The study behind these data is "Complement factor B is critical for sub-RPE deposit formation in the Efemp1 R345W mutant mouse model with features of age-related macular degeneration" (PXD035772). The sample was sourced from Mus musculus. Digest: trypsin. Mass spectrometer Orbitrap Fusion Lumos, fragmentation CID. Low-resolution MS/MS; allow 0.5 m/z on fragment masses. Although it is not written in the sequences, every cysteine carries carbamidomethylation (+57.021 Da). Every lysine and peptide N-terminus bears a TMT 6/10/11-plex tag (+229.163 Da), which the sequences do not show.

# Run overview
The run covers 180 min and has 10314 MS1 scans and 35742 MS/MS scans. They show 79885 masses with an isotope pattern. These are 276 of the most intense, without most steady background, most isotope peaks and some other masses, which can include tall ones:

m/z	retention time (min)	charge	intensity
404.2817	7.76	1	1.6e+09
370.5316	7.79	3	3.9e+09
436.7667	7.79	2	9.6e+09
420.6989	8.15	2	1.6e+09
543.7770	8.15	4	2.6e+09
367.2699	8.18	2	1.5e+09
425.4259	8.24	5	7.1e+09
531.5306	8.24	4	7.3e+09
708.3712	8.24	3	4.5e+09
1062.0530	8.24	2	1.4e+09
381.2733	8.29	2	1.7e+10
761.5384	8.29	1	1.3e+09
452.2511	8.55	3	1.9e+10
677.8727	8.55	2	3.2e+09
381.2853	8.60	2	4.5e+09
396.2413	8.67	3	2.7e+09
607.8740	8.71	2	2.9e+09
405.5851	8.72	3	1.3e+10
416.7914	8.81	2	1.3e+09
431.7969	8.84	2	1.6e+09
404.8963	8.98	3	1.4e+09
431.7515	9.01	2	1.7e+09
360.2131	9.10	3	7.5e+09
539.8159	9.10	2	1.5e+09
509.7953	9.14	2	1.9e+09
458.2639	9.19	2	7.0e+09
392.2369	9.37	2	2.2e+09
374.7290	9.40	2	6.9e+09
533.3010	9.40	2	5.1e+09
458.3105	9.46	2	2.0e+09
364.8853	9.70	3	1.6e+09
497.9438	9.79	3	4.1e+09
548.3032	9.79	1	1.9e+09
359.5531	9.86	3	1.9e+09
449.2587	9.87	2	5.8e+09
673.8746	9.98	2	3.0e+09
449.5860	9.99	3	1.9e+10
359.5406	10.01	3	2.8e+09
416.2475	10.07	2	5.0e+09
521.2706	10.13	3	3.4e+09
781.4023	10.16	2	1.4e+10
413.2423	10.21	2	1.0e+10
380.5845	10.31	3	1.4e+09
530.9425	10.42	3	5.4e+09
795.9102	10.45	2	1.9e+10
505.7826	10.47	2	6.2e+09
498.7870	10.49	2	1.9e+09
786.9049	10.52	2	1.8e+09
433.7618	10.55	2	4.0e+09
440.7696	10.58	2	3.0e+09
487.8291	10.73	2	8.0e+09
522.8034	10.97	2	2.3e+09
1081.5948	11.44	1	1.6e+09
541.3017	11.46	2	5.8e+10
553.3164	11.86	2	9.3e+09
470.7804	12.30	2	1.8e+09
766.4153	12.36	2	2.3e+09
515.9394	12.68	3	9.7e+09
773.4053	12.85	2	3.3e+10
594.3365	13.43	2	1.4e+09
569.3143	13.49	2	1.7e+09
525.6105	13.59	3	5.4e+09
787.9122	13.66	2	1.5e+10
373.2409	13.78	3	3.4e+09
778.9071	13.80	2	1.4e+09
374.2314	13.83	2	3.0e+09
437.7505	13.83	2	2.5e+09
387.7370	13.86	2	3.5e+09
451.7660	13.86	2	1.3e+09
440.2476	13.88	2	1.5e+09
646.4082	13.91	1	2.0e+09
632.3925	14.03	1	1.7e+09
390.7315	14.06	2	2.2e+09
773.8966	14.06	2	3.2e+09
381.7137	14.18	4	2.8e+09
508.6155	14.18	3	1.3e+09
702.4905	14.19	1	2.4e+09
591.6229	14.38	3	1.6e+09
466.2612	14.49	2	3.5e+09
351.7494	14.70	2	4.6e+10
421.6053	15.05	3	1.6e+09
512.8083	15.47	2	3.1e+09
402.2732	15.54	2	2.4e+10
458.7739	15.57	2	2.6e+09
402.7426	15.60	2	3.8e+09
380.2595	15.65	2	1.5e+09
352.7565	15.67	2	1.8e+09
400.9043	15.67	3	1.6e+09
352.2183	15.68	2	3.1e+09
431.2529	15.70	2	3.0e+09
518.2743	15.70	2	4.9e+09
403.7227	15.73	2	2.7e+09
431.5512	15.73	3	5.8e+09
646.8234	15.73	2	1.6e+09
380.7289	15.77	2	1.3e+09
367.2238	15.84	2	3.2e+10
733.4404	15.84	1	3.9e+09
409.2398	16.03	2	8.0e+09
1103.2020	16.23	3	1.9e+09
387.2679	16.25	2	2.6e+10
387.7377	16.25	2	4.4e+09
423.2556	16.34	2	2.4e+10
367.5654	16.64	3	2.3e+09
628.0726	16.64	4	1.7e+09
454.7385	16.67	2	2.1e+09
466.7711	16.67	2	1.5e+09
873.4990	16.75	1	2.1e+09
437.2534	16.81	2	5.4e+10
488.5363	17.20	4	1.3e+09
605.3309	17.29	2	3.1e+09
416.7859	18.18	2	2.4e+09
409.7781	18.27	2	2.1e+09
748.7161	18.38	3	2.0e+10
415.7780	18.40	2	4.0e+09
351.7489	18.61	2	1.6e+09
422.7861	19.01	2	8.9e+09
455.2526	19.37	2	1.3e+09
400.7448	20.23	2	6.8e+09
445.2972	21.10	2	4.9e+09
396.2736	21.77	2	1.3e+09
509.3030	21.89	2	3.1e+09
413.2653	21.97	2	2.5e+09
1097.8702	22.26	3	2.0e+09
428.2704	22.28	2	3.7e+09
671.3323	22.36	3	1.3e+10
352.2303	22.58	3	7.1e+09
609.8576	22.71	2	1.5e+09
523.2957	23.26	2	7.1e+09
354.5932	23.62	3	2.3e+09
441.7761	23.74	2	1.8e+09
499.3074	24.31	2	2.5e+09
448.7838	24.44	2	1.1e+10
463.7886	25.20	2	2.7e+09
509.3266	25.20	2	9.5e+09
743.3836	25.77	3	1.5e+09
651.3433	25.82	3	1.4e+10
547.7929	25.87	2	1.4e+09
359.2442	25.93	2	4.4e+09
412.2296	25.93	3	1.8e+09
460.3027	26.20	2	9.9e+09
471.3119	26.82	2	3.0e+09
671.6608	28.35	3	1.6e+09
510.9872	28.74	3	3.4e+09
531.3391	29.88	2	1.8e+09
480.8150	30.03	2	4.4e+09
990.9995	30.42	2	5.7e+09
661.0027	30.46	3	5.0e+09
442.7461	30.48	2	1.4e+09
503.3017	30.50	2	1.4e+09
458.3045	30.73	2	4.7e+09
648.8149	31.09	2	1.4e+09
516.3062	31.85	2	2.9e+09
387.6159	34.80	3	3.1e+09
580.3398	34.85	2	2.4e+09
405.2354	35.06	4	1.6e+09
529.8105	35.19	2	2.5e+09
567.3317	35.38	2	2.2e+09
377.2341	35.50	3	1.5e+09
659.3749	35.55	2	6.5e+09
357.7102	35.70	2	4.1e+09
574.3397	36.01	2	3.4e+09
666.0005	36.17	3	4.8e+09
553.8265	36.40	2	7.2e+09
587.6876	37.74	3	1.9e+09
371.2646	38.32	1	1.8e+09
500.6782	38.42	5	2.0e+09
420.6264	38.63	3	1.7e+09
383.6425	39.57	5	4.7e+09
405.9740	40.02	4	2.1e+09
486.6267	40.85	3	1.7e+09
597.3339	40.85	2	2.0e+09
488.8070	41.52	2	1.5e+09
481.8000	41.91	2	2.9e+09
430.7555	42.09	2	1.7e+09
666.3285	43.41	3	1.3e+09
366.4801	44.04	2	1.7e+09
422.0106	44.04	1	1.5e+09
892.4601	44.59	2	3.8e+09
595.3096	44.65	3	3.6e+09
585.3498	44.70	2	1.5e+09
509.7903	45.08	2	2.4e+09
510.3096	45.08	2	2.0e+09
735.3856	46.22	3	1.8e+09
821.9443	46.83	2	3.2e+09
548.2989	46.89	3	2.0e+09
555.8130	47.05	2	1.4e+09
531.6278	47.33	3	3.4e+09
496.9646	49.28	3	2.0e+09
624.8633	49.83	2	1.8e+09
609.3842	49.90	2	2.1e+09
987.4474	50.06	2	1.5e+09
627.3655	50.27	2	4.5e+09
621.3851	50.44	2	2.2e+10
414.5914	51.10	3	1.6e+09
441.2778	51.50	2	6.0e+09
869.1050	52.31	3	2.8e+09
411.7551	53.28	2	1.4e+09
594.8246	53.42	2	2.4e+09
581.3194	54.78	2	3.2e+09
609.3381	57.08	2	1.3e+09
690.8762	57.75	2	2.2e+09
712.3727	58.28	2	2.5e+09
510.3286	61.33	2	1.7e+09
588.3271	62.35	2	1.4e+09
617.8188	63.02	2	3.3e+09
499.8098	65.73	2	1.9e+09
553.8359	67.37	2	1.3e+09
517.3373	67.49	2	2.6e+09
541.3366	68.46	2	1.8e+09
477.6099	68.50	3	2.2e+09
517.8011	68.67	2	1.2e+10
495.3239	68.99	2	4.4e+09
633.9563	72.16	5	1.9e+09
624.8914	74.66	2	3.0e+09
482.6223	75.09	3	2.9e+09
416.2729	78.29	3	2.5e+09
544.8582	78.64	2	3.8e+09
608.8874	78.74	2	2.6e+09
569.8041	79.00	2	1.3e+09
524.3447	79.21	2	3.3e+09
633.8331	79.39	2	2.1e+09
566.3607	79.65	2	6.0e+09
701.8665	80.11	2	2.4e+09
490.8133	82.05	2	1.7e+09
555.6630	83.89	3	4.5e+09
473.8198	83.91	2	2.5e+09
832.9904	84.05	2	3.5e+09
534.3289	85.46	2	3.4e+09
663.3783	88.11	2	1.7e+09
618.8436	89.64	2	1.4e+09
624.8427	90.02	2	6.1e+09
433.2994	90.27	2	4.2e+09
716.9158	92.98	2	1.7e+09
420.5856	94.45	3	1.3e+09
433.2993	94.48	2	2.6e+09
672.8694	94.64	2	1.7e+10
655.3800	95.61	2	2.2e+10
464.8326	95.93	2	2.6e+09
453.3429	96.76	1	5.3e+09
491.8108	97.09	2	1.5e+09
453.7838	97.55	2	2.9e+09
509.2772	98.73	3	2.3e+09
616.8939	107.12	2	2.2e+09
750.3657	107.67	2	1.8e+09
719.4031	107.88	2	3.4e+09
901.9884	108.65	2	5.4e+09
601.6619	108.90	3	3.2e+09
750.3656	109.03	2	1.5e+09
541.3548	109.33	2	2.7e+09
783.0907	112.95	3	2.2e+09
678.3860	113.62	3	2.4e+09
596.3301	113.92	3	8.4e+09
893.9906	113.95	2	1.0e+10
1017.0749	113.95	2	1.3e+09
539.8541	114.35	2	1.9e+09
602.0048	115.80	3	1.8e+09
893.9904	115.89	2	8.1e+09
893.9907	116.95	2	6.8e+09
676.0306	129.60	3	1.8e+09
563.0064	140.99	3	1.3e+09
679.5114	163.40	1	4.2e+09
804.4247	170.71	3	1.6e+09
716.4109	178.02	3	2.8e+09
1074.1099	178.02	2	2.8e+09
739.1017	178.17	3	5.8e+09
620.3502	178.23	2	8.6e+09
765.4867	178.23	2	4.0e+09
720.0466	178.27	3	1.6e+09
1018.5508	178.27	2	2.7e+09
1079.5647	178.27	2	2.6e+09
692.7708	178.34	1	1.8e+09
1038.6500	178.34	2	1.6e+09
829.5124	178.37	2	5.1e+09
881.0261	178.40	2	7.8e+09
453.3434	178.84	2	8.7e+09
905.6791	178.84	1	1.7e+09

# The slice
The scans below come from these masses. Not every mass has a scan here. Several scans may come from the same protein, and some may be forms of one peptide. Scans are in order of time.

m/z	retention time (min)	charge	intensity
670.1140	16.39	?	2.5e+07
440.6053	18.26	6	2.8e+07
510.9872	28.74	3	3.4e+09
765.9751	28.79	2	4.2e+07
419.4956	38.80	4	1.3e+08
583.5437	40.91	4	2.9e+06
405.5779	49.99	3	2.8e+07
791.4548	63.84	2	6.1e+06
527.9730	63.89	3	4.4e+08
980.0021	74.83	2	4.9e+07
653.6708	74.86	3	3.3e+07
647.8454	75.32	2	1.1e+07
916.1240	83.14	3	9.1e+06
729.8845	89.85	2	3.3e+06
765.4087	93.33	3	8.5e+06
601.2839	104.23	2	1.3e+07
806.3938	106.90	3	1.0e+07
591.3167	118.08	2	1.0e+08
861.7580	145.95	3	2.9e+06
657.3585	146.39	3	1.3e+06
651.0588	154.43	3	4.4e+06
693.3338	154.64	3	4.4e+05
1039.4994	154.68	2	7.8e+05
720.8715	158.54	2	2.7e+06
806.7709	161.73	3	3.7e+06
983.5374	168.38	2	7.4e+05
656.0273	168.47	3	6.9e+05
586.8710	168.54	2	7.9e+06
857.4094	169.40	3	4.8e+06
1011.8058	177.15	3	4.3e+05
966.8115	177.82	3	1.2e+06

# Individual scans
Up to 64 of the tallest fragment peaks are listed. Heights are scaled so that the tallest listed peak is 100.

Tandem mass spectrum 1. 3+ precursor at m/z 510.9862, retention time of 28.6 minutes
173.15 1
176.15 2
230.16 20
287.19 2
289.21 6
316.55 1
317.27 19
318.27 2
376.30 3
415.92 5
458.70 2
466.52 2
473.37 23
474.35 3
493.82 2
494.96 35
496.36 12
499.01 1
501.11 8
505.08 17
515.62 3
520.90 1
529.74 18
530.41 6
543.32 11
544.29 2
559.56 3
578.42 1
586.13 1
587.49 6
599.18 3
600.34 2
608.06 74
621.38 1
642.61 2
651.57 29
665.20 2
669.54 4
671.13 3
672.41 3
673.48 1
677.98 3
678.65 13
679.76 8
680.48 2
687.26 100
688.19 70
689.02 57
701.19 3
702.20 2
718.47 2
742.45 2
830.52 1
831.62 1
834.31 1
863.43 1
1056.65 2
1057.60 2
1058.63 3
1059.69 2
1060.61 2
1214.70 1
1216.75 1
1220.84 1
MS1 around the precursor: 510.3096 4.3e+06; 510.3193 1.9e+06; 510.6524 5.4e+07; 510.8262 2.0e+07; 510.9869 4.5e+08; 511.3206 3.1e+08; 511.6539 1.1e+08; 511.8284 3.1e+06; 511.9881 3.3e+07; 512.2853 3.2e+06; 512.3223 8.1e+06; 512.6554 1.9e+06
Fragment matches: y1 376.30 | y2 473.37 | y3^2 415.92 | y4^2 466.52 | y5^2 494.96 | y6^2 559.56 | y7^2 608.06 | b1 317.27 | b3 543.32 | b6 1058.63 | b6^2 529.74 | a1 289.21 | p-H2O^3 505.08 | y2 M+1 474.35 | b3 M+1 544.29 | b6 M+1 1059.69
Call: SPEGTKPK (99%)

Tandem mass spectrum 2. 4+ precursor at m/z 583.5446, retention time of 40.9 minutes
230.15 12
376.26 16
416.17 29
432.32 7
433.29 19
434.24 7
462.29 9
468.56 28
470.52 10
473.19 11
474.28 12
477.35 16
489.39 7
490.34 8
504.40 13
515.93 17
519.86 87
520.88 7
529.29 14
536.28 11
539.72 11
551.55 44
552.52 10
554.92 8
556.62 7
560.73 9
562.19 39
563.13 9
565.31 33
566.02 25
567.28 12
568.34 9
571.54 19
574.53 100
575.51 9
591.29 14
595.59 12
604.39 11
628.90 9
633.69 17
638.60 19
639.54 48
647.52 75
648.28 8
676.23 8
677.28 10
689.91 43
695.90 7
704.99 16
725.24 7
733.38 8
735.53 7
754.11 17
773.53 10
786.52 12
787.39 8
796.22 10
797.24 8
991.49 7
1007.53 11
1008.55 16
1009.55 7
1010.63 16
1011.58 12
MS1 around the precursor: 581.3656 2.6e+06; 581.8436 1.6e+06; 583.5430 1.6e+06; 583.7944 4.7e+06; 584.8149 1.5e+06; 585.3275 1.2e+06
Fragment matches: y1 376.26 | y2 433.29 | y3 504.40 | y4 591.29 | y7^2 477.35 | y10^2 647.52 | y11^2 704.99 | y11^3 470.52 | y12^2 773.53 | y15^3 639.54 | b2 416.17 | b3 529.29 | b5 786.52 | b6^2 462.29 | b7^2 519.86 | b10^2 689.91 | b11^2 754.11 | y11-H2O^2 695.90 | y2 M+1 434.24 | b5 M+1 787.39
Call: ADLPCHDPQDQPHSAGK (99%)

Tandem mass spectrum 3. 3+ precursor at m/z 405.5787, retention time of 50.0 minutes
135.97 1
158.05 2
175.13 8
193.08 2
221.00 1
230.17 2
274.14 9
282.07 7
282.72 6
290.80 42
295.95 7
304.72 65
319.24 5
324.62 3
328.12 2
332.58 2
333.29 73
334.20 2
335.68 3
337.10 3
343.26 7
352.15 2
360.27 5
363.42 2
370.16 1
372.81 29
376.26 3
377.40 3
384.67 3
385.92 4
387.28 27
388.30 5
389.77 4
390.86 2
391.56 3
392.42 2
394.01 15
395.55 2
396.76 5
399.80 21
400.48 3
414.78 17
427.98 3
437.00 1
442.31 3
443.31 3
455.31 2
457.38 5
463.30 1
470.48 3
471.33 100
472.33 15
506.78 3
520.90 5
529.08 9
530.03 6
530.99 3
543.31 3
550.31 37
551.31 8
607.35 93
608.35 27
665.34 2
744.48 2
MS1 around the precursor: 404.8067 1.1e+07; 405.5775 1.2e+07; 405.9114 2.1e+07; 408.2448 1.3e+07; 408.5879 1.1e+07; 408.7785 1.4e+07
Fragment matches: y1 175.13 | y2 274.14 | y3 387.28 | y4 550.31 | y5 607.35 | y6 744.48 | y6^2 372.81 | b1 343.26 | b4^2 333.29 | b5^2 414.78 | b7^2 520.90 | y1-NH3 158.05 | b2 or b6^2 471.33 | p-H2O^3 399.80 | y3 M+1 388.30 | y4 M+1 551.31
Call: LQHGYIVR (99%)

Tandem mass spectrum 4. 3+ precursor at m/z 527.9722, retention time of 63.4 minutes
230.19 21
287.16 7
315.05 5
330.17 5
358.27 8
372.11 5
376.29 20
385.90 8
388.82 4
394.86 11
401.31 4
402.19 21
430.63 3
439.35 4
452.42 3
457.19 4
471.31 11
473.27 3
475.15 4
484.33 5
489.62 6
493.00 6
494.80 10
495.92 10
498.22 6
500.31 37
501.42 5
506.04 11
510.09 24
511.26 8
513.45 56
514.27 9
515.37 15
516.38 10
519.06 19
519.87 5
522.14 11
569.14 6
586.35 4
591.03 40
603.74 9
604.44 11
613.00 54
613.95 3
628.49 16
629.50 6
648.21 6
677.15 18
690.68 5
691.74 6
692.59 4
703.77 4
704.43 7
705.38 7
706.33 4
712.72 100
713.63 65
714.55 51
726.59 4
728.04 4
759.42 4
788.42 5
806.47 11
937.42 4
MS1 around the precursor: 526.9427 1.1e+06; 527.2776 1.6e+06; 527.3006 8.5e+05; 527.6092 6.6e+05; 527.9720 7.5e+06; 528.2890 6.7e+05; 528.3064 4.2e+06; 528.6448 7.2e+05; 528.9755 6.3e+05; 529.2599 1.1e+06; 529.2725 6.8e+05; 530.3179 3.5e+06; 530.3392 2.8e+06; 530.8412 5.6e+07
Fragment matches: y1 376.29 | y5^2 439.35 | y8^2 591.03 | b1 287.16 | b2 402.19 | b4 604.44 | b5 705.38 | b6 806.47 | b7 937.42 | b9^2 603.74 | y1-H2O 358.27 | y2-NH3 515.37 | y3-NH3 628.49 | b4-H2O 586.35 | b6-H2O^2 394.86 | p-H2O^3 522.14 | y3-NH3 M+1 629.50 | b5 M+1 706.33
Call: GDTTTTMLRK (99%)

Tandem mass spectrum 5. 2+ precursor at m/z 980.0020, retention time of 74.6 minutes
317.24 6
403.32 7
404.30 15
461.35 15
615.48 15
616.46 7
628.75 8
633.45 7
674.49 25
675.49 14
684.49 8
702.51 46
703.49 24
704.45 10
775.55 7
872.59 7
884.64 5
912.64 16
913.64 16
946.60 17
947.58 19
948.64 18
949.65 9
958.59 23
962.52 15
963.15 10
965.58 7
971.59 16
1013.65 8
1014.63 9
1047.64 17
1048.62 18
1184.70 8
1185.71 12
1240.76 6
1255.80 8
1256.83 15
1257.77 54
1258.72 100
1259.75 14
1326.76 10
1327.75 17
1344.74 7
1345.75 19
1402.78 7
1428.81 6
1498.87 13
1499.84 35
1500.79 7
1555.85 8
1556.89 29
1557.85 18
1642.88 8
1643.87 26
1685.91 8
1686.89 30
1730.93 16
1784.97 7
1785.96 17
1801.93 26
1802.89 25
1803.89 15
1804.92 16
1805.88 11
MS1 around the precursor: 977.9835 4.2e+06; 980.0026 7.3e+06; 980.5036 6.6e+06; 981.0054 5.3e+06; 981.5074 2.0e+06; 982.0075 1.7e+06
Fragment matches: y3 403.32 | y5 633.45 | y6 704.45 | y7 775.55 | y9 946.60 | y10 1047.64 | y12 1257.77 | y13 1344.74 | y15 1498.87 | y16 1555.85 | y17 1642.88 | b1 317.24 | b2 404.30 | b3 461.35 | b5 615.48 | b6 702.51 | b8 912.64 | b9 1013.65 | b11 1184.70 | b12 1255.80 | b13 1326.76 | b15 1556.89 | b16 1685.91 | b17 1784.97 | y8-NH3 872.59 | y12-NH3 1240.76 | y13-NH3 1327.75 | b6-H2O 684.49 | a6 674.49 | a8 884.64 | b6 M+1 703.49 | b15 M+1 1557.85
Call: SSGPGSPLTGNAATEEVR (99%)

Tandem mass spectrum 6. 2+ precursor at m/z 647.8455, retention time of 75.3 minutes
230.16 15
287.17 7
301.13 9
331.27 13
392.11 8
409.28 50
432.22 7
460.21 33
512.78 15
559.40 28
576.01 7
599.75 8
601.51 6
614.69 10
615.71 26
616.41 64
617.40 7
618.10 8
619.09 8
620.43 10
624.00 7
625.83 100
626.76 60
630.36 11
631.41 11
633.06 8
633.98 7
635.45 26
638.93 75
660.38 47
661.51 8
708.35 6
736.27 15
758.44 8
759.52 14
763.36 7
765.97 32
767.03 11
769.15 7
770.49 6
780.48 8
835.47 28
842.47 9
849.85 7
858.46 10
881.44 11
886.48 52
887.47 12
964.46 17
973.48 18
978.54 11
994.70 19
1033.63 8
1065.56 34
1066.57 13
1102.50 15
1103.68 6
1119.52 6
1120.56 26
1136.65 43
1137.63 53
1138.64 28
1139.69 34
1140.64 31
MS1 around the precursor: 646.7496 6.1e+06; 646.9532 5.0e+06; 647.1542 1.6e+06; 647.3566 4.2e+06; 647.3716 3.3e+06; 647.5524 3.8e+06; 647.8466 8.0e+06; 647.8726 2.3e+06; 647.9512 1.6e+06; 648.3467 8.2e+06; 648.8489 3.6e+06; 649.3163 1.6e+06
Fragment matches: y3 409.28 | y5 635.45 | y6 736.27 | y7 835.47 | y8 964.46 | b1 331.27 | b2 460.21 | b3 559.40 | b4 660.38 | b6 886.48 | b7 973.48 | b8 1120.56 | y3-NH3 392.11 | b8-H2O 1102.50 | a2 432.22 | a6 858.46 | p-H2O^2 638.93 | b4 M+1 661.51 | b6 M+1 887.47 | b8-H2O M+1 1103.68
Call: TEVTPESFR (99%)

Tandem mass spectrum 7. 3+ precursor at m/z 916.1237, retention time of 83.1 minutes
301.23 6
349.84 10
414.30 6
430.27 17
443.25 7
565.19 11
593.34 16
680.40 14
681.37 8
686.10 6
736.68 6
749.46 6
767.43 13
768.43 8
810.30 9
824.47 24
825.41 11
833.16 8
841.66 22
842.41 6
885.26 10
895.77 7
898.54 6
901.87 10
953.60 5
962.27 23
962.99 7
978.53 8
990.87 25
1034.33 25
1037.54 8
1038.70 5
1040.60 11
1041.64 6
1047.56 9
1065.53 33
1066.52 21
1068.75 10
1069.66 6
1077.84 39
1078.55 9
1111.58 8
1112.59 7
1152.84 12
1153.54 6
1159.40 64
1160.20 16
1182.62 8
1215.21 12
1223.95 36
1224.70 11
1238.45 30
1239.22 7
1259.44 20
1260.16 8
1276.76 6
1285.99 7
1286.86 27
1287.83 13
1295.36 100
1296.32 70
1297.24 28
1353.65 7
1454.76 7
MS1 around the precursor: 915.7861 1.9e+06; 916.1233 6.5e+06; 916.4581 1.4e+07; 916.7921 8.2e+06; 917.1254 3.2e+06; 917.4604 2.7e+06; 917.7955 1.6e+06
Fragment matches: y4 443.25 | y6^2 349.84 | y7^2 414.30 | y13^2 686.10 | y14^2 736.68 | y16^2 841.66 | y17^2 885.26 | y19^2 962.27 | y20^2 990.87 | y21^2 1034.33 | y22^2 1077.84 | y23^2 1159.40 | y24^2 1223.95 | b1 301.23 | b2 430.27 | b3 593.34 | b4 680.40 | b5 767.43 | b6 824.47 | b8 978.53 | b9 1065.53 | b21^2 1152.84 | b23^2 1238.45 | b24^2 1286.86 | y9-NH3 1040.60 | y10-NH3 1111.58 | y11-NH3 1182.62 | y13-NH3 1353.65 | y14-NH3 1454.76 | y22-H2O^2 1068.75 | b5-H2O 749.46 | b9-H2O 1047.56 | a9 1037.54 | b5 M+1 768.43 | b6 M+1 825.41 | y9-NH3 M+1 1041.64 | b9 M+1 1066.52 | y10-NH3 M+1 1112.59
Call: AEYSSGPGSPLTGNAATEEVRGNPR (99%)

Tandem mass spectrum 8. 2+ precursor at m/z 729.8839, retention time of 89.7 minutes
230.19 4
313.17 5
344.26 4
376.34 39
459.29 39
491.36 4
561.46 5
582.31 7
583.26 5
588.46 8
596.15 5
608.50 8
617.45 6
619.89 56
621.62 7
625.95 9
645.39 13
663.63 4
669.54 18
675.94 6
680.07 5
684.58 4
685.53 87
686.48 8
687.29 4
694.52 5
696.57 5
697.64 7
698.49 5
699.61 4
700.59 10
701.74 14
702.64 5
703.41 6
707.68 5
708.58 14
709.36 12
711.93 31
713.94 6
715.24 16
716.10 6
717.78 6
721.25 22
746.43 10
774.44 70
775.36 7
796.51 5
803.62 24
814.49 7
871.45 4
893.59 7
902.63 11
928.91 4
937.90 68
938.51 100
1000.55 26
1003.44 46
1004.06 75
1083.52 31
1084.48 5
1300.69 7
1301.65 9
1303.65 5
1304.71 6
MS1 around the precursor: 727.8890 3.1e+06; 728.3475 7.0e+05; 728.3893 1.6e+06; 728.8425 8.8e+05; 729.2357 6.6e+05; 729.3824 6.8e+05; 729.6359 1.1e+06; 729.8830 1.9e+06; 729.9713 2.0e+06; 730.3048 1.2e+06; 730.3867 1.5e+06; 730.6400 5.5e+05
Fragment matches: y1 376.34 | y2 491.36 | y3 588.46 | y4 685.53 | y5 814.49 | y6 1000.55 | b1 344.26 | b2 459.29 | b3 645.39 | b4 774.44 | b5 871.45 | b7 1083.52 | y5-H2O 796.51 | a3 617.45 | a4 746.43 | p-H2O^2 721.25 | y4 M+1 686.48 | b4 M+1 775.36 | b7 M+1 1084.48
Call: NDWEPPDK (99%)

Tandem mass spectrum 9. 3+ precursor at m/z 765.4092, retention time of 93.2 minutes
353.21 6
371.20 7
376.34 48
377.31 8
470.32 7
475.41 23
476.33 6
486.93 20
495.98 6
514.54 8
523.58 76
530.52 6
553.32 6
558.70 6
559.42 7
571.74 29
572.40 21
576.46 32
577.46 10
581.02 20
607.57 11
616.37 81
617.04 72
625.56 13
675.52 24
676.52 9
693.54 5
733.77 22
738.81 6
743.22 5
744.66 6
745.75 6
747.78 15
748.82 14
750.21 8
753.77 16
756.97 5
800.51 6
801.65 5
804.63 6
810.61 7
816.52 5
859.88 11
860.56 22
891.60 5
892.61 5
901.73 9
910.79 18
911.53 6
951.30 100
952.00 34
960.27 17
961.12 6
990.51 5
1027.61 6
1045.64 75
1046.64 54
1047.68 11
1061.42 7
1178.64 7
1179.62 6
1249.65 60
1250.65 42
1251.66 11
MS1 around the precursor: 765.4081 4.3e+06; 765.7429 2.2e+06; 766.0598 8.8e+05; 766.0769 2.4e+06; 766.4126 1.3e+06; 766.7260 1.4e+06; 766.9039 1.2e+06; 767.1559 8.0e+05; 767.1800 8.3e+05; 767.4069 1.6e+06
Fragment matches: y1 376.34 | y2 475.41 | y3 576.46 | y4 675.52 | y6 891.60 | y8 1045.64 | y8^2 523.58 | b5 816.52 | b7 990.51 | b9 1178.64 | b10 1249.65 | b10^2 625.56 | b14^2 810.61 | b16^2 910.79 | b17^2 960.27 | y8-H2O 1027.61 | b9-H2O^2 581.02 | b10-H2O^2 616.37 | b12-H2O^2 693.54 | b16-H2O^2 901.73 | b17-H2O^2 951.30 | y1 M+1 377.31 | y2 M+1 476.33 | y3 M+1 577.46 | y4 M+1 676.52 | y8 M+1 1046.64 | b9 M+1 1179.62 | b10 M+1 1250.65
Call: ELSQESSSTAPGSEVTVK (99%)

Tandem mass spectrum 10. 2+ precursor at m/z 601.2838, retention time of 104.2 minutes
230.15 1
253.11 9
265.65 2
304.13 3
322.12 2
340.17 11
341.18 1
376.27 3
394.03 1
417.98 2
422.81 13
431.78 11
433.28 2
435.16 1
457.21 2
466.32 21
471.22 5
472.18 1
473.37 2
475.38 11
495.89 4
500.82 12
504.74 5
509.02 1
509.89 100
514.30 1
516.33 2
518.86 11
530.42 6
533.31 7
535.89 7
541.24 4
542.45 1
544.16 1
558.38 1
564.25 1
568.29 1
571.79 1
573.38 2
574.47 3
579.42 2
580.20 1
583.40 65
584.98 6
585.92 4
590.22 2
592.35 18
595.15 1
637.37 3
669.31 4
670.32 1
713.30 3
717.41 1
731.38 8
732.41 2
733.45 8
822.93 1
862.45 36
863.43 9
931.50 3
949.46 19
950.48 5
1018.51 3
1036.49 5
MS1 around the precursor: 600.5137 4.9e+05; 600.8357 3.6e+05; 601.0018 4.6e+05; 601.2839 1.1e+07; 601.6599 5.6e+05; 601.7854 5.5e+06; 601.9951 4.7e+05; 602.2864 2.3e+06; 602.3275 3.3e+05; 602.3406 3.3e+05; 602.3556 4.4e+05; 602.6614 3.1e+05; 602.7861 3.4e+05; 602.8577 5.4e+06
Fragment matches: y2 253.11 | y3 340.17 | y4 471.22 | y6 669.31 | b3 533.31 | b5 731.38 | b6 862.45 | b7 949.46 | b8 1036.49 | y3-H2O 322.12 | b5-H2O 713.30 | b7-H2O 931.50 | b8-H2O 1018.51 | p-H2O^2 592.35 | y4 M+1 472.18 | y6 M+1 670.32 | b5 M+1 732.41 | b6 M+1 863.43 | b7 M+1 950.48
Call: TSDPTMSSF (99%)

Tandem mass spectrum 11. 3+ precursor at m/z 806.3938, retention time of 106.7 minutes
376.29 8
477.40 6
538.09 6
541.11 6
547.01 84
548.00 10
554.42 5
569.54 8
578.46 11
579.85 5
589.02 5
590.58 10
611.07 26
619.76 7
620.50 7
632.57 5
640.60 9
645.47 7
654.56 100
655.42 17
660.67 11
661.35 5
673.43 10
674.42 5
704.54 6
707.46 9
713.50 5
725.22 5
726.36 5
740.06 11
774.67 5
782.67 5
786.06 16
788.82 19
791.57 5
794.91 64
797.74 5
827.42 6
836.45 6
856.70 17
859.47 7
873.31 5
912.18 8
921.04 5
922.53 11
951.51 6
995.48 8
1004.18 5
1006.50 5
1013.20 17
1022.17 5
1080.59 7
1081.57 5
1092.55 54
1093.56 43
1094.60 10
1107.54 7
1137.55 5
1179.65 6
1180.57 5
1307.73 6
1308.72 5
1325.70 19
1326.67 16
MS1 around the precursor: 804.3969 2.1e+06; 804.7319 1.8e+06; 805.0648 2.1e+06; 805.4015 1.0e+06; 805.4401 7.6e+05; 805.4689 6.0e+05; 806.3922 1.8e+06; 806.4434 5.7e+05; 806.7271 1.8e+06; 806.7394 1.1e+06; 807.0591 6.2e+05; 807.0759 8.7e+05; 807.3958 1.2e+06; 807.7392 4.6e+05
Fragment matches: y6 726.36 | y7 827.42 | y9 995.48 | y10 1092.55 | y10^2 547.01 | y11 1179.65 | y11^2 590.58 | y12^2 640.60 | y15^2 791.57 | y17^2 922.53 | b5 673.43 | b6 836.45 | b7 951.51 | b8 1080.59 | b9 1137.55 | b9^2 569.54 | b11 1325.70 | b10-H2O^2 611.07 | b11-H2O 1307.73 | b11-H2O^2 654.56 | b5 M+1 674.42 | b8 M+1 1081.57 | y10 M+1 1093.56 | y11 M+1 1180.57 | b11-H2O M+1 1308.72 | b11 M+1 1326.67
Call: SVSAVYDEGTSPPATAYDTTR (99%)

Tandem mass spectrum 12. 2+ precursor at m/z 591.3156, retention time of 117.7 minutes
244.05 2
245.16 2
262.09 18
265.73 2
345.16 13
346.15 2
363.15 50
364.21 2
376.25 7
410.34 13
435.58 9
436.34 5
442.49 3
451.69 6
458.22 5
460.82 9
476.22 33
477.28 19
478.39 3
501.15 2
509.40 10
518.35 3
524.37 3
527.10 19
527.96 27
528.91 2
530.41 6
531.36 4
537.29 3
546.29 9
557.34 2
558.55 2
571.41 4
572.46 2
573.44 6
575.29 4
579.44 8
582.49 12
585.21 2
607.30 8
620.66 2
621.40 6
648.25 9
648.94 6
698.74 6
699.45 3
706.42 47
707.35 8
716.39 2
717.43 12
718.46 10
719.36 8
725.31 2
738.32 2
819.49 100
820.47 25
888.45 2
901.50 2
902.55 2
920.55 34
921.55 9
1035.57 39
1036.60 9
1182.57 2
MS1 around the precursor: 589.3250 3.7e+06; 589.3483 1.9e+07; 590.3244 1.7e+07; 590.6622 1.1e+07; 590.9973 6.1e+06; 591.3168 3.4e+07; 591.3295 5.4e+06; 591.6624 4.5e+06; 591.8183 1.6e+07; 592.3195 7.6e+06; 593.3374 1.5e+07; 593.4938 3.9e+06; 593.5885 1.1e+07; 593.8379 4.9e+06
Fragment matches: y2 262.09 | y3 363.15 | y4 476.22 | y5 575.29 | y6 738.32 | b1 345.16 | b3 607.30 | b4 706.42 | b5 819.49 | b6 920.55 | b7 1035.57 | y2-H2O 244.05 | y4-H2O 458.22 | y5-H2O 557.34 | b6-H2O 902.55 | a3 579.44 | p-H2O^2 582.49 | y3 M+1 364.21 | b4 M+1 707.35 | b5 M+1 820.47 | b6 M+1 921.55 | b7 M+1 1036.60
Call: DVYVITDQ (99%)

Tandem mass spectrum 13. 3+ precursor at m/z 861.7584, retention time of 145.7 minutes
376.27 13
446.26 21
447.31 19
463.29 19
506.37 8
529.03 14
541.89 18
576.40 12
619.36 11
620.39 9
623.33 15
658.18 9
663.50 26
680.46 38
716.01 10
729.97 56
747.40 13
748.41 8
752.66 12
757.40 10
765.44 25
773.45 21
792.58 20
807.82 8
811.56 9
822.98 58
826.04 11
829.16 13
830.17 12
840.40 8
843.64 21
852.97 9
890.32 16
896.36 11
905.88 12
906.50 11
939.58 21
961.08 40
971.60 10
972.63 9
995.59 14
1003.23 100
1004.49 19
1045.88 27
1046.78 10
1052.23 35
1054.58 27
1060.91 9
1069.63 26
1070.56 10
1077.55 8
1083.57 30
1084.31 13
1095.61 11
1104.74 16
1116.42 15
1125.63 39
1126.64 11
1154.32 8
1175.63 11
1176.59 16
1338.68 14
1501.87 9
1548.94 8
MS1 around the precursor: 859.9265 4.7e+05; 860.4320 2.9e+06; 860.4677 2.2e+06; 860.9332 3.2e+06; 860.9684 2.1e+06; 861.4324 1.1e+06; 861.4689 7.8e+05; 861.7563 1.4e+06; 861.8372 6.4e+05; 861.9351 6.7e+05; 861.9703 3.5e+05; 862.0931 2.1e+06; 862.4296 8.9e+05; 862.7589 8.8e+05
Fragment matches: y1 376.27 | y2 463.29 | y3 576.40 | y4 663.50 | y5 792.58 | y6 939.58 | y7 1054.58 | y8 1125.63 | y10 1338.68 | y11 1501.87 | y14^2 905.88 | y17^2 1069.63 | b2 446.26 | b5 773.45 | b7^2 506.37 | b8^2 541.89 | b9^2 623.33 | b10^2 680.46 | b11^2 729.97 | b12^2 765.44 | b13^2 822.98 | b14^2 896.36 | b15^2 961.08 | b16^2 1004.49 | b18^2 1104.74 | b16-H2O^2 995.59 | b17-H2O^2 1052.23 | b18-H2O^2 1095.61 | y8 M+1 1126.64
Call: TDPDDTHAYNVADFESLSK (99%)

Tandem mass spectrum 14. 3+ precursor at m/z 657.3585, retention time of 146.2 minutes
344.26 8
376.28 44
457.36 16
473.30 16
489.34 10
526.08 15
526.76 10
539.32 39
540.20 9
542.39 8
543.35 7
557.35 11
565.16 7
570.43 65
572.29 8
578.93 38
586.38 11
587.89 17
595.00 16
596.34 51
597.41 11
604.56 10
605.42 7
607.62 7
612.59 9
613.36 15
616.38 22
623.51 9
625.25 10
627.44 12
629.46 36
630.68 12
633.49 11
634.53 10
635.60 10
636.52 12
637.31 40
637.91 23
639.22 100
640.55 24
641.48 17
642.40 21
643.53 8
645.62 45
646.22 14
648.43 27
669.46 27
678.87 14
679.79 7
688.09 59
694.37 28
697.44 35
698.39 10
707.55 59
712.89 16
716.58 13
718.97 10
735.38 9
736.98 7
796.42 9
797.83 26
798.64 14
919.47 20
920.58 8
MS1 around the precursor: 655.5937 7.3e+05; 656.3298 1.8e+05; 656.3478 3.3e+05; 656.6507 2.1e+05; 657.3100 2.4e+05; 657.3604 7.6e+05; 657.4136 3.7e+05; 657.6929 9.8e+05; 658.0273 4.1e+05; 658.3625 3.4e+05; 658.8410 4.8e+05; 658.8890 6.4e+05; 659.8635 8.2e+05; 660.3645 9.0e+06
Fragment matches: y1 376.28 | y2 539.32 | y3 596.34 | y4 697.44 | y5 796.42 | y8^2 526.76 | b4 735.38 | b6 919.47 | b9^2 587.89 | b10^2 637.31 | b11^2 688.09 | b12^2 716.58 | b13^2 797.83 | b9-H2O^2 578.93 | b12-H2O^2 707.55 | y2 M+1 540.20 | y3 M+1 597.41 | y4 M+1 698.39 | b6 M+1 920.58
Call: LSW(+3.99)DPSPSAVTGYK (80%)

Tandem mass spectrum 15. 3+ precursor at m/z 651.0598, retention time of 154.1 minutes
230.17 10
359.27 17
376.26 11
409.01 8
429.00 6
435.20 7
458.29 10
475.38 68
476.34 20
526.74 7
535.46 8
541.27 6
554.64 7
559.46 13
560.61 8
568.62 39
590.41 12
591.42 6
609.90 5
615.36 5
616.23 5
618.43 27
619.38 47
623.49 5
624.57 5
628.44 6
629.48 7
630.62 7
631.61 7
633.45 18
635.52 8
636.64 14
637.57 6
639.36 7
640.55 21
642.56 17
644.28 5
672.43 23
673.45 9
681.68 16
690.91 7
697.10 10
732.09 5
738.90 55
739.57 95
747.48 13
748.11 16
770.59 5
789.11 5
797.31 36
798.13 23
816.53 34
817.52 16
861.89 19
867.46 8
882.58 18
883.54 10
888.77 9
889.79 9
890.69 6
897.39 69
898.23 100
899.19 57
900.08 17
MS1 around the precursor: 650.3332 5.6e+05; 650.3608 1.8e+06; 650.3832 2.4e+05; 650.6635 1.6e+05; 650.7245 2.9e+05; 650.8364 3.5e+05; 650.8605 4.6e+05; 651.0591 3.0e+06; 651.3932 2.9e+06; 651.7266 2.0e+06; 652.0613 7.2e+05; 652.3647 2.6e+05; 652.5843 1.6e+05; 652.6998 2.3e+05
Fragment matches: y1 376.26 | y2 475.38 | y3 590.41 | y5 816.53 | y7^2 535.46 | y9^2 640.55 | y10^2 697.10 | y11^2 747.48 | y12^2 797.31 | b1 359.27 | b2 458.29 | b4 672.43 | b6 882.58 | b8^2 568.62 | b10^2 681.68 | b11^2 738.90 | b3-H2O 541.27 | b8-H2O^2 or b3 559.46 | y2 M+1 476.34 | b4 M+1 673.45 | y5 M+1 817.52 | b6 M+1 883.54
Call: EVTLPLPRPQ(+0.98)DVK (95%)

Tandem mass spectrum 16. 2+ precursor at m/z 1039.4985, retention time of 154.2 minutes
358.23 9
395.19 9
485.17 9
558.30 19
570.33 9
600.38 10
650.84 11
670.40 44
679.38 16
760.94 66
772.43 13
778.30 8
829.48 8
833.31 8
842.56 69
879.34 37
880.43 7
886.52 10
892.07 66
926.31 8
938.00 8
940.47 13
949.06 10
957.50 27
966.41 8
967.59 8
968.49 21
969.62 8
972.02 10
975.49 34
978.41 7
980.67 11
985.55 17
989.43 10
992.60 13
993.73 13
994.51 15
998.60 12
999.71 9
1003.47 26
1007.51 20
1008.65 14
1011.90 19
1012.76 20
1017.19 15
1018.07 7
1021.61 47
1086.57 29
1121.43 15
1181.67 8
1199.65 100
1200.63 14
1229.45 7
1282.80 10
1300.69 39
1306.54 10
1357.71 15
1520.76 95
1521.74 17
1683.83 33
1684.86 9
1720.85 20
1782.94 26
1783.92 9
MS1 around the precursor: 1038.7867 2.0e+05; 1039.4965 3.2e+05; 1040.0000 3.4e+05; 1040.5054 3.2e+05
Fragment matches: y3 395.19 | y4 558.30 | y6 778.30 | y7 879.34 | y8 992.60 | y9 1121.43 | y12 1306.54 | y16 1720.85 | b1 358.23 | b3 570.33 | b5 772.43 | b6 829.48 | b7 886.52 | b8 957.50 | b9 1086.57 | b10 1199.65 | b11 1300.69 | b12 1357.71 | b13 1520.76 | b14 1683.83 | b15 1782.94 | y8-NH3 975.49 | b8-NH3 940.47 | b10-H2O 1181.67 | y7 M+1 880.43 | b10 M+1 1200.63 | b13 M+1 1521.74 | b14 M+1 1684.86 | b15 M+1 1783.92
Call: QPDTTGGAEITGYYVNY (99%)

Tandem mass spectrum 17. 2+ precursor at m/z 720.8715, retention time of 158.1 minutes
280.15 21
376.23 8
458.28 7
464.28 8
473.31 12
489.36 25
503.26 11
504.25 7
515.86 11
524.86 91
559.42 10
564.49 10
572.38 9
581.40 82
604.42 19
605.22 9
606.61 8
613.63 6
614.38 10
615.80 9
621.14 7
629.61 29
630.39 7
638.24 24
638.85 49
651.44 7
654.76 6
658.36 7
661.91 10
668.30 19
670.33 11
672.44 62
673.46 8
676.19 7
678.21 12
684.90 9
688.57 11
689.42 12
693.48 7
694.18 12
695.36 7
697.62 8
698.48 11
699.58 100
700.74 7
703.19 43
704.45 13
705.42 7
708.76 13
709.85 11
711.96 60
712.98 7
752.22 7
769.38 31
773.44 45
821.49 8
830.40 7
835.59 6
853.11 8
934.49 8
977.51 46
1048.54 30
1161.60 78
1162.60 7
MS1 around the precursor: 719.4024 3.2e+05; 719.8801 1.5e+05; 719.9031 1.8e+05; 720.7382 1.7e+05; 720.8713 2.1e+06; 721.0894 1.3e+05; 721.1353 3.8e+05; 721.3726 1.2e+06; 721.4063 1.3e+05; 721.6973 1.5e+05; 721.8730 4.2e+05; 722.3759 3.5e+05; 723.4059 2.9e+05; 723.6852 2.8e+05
Fragment matches: y2 280.15 | y4 464.28 | y6 668.30 | y7 769.38 | b3 458.28 | b4 559.42 | b5 672.44 | b6 773.44 | b7 830.40 | b8 977.51 | b9 1048.54 | b10 1161.60 | y3-NH3 376.23 | p-H2O^2 711.96 | b5 M+1 673.46 | b10 M+1 1162.60
Call: GGNTLTGM(+15.99)ALNF (99%)

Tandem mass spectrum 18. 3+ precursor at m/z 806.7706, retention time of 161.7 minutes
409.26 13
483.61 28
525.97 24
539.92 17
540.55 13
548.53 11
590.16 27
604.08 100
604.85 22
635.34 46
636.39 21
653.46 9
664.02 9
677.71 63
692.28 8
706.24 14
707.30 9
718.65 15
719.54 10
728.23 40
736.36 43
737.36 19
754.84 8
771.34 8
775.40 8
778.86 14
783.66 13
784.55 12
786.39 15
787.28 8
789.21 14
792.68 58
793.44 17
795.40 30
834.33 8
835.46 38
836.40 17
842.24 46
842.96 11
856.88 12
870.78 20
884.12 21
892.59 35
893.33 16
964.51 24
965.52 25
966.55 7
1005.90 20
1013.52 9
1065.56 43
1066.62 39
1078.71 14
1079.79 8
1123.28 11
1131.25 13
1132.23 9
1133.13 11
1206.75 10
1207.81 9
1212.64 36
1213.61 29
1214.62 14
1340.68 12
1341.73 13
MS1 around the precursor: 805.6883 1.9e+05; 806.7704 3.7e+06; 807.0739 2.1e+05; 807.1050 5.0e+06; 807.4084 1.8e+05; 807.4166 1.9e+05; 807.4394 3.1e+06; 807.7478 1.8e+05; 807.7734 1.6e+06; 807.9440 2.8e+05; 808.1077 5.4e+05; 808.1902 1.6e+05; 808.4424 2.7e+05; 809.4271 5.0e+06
Compared with scan 6, this peptide measures about 1123.61 Da heavier. The peaks in common include that scan's y3, y5, y6, y7 and y8.
Fragment matches: y3 409.26 | y5 635.34 | y6 736.36 | y7 835.46 | y8 964.51 | y9 1065.56 | y10 1212.64 | y11 1340.68 | b4 653.46 | b7 965.52 | b7^2 483.61 | b8 1078.71 | b8^2 539.92 | b9 1206.75 | b9^2 604.08 | b10^2 677.71 | b11^2 728.23 | b12^2 792.68 | b13^2 842.24 | b14^2 892.59 | b16^2 1005.90 | y13-H2O^2 775.40 | y6 M+1 737.36 | y7 M+1 836.40 | b7 M+1 966.55 | b8 M+1 1079.79 | b9 M+1 1207.81 | y10 M+1 1213.61 | y11 M+1 1341.73
Call: RVPAPTNLQFTEVTPESFR (99%)

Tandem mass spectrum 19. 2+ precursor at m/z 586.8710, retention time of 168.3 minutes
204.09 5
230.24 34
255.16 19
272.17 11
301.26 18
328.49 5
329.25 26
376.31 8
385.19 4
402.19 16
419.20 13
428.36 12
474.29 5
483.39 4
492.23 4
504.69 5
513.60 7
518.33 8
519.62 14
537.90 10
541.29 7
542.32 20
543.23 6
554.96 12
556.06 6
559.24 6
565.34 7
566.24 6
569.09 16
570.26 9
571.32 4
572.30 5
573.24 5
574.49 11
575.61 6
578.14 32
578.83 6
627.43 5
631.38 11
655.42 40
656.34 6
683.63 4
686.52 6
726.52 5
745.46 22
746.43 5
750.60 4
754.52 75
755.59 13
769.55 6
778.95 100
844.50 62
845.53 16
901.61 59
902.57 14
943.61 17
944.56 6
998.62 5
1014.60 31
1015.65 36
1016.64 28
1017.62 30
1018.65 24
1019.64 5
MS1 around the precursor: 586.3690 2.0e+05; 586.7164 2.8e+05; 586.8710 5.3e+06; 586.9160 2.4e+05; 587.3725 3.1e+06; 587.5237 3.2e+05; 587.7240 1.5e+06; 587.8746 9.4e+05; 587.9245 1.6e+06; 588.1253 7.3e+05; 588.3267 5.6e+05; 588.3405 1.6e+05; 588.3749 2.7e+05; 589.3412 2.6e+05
Fragment matches: y2 272.17 | y3 419.20 | y4 518.33 | y5 631.38 | y6 745.46 | y7 844.50 | b1 329.25 | b2 428.36 | b3 542.32 | b4 655.42 | b5 754.52 | b6 901.61 | b7 998.62 | y2-NH3 255.16 | y3-NH3 402.19 | a1 301.26 | a4 627.43 | a5 726.52 | p-H2O^2 578.14 | b3 M+1 543.23 | b4 M+1 656.34 | y6 M+1 746.43 | b5 M+1 755.59 | y7 M+1 845.53 | b6 M+1 902.57
Call: VVNLVFPR (99%)

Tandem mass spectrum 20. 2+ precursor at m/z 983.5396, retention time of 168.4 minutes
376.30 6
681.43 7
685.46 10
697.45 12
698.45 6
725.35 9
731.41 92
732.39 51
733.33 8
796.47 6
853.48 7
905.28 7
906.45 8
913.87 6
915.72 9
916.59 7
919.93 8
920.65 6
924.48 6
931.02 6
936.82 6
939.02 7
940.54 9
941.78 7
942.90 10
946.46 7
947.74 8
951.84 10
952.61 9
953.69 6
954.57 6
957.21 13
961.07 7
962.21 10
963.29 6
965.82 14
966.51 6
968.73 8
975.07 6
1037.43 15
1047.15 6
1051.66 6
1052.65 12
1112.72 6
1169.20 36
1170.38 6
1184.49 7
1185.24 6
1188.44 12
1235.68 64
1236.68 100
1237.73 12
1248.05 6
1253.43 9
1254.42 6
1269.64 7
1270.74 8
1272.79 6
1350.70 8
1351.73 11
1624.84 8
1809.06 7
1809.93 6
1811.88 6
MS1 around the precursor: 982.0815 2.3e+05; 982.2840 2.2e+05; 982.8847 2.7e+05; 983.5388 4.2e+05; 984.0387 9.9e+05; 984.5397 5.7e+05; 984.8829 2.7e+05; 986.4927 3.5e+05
Fragment matches: y1 376.30 | y4 697.45 | y5 796.47 | y8 1051.66 | y10 1235.68 | y11 1350.70 | b4 731.41 | b6 915.72 | b10 1269.64 | y4 M+1 698.45 | b4 M+1 732.39
Call: LSWDPSPSAVTGYK (99%)

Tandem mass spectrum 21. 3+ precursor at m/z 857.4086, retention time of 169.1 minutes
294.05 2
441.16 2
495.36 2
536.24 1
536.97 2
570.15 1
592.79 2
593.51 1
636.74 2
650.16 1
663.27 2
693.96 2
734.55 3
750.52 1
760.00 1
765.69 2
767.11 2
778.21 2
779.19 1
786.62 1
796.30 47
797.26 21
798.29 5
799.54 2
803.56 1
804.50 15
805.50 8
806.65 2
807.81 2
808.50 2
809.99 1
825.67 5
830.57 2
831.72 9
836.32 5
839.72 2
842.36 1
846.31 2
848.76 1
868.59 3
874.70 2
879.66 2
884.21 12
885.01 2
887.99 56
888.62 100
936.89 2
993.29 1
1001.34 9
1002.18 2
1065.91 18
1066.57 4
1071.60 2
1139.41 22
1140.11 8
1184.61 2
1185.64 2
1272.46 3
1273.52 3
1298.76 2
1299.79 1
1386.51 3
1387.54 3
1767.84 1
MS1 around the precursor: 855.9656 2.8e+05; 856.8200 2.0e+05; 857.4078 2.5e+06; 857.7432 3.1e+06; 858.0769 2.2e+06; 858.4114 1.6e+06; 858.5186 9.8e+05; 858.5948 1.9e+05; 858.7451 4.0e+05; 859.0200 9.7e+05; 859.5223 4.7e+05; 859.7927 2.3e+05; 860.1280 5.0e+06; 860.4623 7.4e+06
Fragment matches: y2 294.05 | y3 441.16 | y6 796.30 | y10 1272.46 | y10^2 636.74 | y11 1386.51 | y11^2 693.96 | y15^2 884.21 | b5 804.50 | b10 1298.76 | b13^2 831.72 | b14^2 887.99 | b15^2 936.89 | b16^2 1001.34 | b17^2 1065.91 | b18^2 1139.41 | y6-H2O 778.21 | y6-H2O M+1 779.19 | y6 M+1 797.26 | b5 M+1 805.50 | y10 M+1 1273.52 | b10 M+1 1299.79 | y11 M+1 1387.54
Call: LQM(+15.99)SVPGILNPHEIPEEM(+15.99)CD (99%)

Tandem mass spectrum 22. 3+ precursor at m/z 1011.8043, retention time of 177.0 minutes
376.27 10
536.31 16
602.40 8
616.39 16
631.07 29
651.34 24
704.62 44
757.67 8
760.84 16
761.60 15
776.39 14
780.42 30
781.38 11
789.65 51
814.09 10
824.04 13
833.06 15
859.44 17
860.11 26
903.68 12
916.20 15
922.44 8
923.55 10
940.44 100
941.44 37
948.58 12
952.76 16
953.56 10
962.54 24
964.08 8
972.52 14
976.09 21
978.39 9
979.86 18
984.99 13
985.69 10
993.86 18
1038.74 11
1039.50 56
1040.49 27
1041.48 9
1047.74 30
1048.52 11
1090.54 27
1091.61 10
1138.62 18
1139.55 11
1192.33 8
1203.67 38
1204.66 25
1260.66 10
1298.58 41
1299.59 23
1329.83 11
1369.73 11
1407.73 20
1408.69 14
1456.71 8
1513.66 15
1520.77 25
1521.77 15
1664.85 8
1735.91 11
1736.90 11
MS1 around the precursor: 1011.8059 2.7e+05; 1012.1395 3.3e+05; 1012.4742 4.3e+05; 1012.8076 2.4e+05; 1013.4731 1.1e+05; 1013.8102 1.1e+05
Fragment matches: y1 376.27 | y2 536.31 | y3 651.34 | y4 780.42 | y5 940.44 | y6 1039.50 | y7 1138.62 | y8 1298.58 | y9 1369.73 | y10 1456.71 | y11 1513.66 | y11^2 757.67 | y12^2 814.09 | y14^2 916.20 | y15^2 972.52 | b3 616.39 | b4 776.39 | b6 962.54 | b7 1090.54 | b8 1203.67 | b9 1260.66 | b10 1407.73 | b10^2 704.62 | b11 1520.77 | b11^2 760.84 | b12^2 789.65 | b13 1664.85 | b13^2 833.06 | b14 1735.91 | b15^2 948.58 | b17^2 1047.74 | b19^2 1192.33 | b21^2 1329.83 | y5-H2O 922.44 | b13-H2O^2 824.04 | b14-H2O^2 859.44 | b17-H2O^2 1038.74 | y4 M+1 781.38 | y5 M+1 941.44 | y6 M+1 1040.49 | b7 M+1 1091.61 | y7 M+1 1139.55 | b8 M+1 1204.66 | y8 M+1 1299.59 | b10 M+1 1408.69 | b11 M+1 1521.77 | b14 M+1 1736.90
Call: CILCGEQLGM(+15.99)LGSACVVCEDCK (99%)

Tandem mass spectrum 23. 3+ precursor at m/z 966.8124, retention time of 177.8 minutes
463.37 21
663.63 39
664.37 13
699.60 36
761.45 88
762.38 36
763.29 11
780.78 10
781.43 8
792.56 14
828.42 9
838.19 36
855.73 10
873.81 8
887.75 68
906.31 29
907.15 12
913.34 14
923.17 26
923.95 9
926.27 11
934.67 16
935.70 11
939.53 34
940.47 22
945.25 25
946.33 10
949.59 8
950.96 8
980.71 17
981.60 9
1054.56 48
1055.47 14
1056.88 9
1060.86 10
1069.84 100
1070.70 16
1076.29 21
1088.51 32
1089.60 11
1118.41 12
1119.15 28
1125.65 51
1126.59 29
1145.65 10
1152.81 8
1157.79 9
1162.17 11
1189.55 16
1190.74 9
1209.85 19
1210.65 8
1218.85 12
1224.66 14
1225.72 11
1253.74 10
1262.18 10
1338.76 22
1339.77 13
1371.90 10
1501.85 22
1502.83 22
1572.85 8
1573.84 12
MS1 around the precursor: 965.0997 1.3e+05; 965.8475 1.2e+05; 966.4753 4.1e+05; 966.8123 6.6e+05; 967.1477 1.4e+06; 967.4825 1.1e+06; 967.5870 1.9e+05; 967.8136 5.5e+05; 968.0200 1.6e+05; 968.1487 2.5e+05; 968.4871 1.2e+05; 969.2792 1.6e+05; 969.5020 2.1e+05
Relative to scan 13, this peptide measures about 315.16 Da heavier. Recurring here: scan 13's y5, y6, y7, y8, y10, y11, y14^2 and y17^2. Shifted by that mass, divided by the ion's charge: scan 13's b2 to 761.45 (b5 here), b5 to 1088.51 (b8 here), b8^2 to 699.60 (b11^2 here), b9^2 to 780.78 (b12^2 here), b10^2 to 838.19 (b13^2 here).
Fragment matches: y2 463.37 | y5 792.56 | y6 939.53 | y7 1054.56 | y8 1125.65 | y9 1224.66 | y10 1338.76 | y11 1501.85 | y12 1572.85 | y13^2 855.73 | y14^2 906.31 | y17^2 1069.84 | b5 761.45 | b8 1088.51 | b9 1189.55 | b11^2 699.60 | b12^2 780.78 | b13^2 838.19 | b14^2 887.75 | b15^2 923.17 | b16^2 980.71 | b19^2 1162.17 | b20^2 1218.85 | b21^2 1262.18 | b20-H2O^2 1209.85 | y4 or b10^2 663.63 | b5 M+1 762.38 | y6 M+1 940.47 | y7 M+1 1055.47 | b8 M+1 1089.60 | y8 M+1 1126.59 | b9 M+1 1190.74 | y9 M+1 1225.72 | y10 M+1 1339.77 | y11 M+1 1502.83
Call: MIATDPDDTHAYNVADFESLSK (99%)

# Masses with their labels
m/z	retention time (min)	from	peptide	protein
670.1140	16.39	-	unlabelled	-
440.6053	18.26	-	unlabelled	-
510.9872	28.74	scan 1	SPEGTKPK	Col12a1
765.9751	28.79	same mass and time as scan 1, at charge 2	SPEGTKPK	Col12a1
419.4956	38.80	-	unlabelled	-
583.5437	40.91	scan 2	ADLPCHDPQDQPHSAGK	Sorbs1
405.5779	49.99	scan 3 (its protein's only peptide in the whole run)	LQHGYIVR	Predicted gene 12888 (Q3UW77) (rests on one peptide)
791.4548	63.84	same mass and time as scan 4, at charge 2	GDTTTTMLRK	Col12a1
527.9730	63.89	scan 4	GDTTTTMLRK	Col12a1
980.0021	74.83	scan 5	SSGPGSPLTGNAATEEVR	Col12a1
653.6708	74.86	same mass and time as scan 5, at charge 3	SSGPGSPLTGNAATEEVR	Col12a1
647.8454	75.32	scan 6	TEVTPESFR	Col12a1
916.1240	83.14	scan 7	AEYSSGPGSPLTGNAATEEVRGNPR	Col12a1
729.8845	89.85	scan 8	NDWEPPDK	Sorbs1
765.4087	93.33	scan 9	ELSQESSSTAPGSEVTVK	Ncoa2
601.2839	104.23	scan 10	TSDPTMSSF	Col12a1
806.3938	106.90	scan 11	SVSAVYDEGTSPPATAYDTTR	Col12a1
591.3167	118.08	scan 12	DVYVITDQ	Gpnmb
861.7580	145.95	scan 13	TDPDDTHAYNVADFESLSK	Col12a1
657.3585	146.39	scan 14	LSW(+3.99)DPSPSAVTGYK (uncertain)	Col12a1, if the peptide is right
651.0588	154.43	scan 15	EVTLPLPRPQ(+0.98)DVK	Col12a1
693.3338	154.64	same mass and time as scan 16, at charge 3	QPDTTGGAEITGYYVNY	Myom1
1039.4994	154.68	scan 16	QPDTTGGAEITGYYVNY	Myom1
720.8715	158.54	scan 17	GGNTLTGM(+15.99)ALNF	Col12a1
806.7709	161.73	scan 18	RVPAPTNLQFTEVTPESFR	Col12a1
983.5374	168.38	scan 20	LSWDPSPSAVTGYK	Col12a1
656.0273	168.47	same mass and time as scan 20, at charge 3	LSWDPSPSAVTGYK	Col12a1
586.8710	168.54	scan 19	VVNLVFPR	Gpnmb
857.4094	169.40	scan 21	LQM(+15.99)SVPGILNPHEIPEEM(+15.99)CD	Xpo1
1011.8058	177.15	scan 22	CILCGEQLGM(+15.99)LGSACVVCEDCK	Rph3a
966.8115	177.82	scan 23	MIATDPDDTHAYNVADFESLSK	Col12a1

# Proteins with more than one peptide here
- Scans 1, 4, 5, 6, 7, 10, 11, 13, 15, 17, 18, 20 and 23: 13 peptides of Collagen alpha-1(XII) chain (Col12a1, Q60847). These scans cover residues 352-365, 794-818, 863-872, 1095-1103, 1273-1284, 1345-1366, 1512-1519, 1561-1573 and 1633-1672 of its 3120 residues. Scan 14 may belong here too.
- Scans 2 and 8: 2 peptides of Sorbin and SH3 domain containing 1 (Sorbs1, A0A286YCI8). These scans cover residues 303-310 and 884-900 of its 1290 residues.
- Scans 12 and 19: 2 peptides of Transmembrane glycoprotein NMB (Gpnmb, Q99P91). These scans cover residues 97-104 and 228-235 of its 574 residues.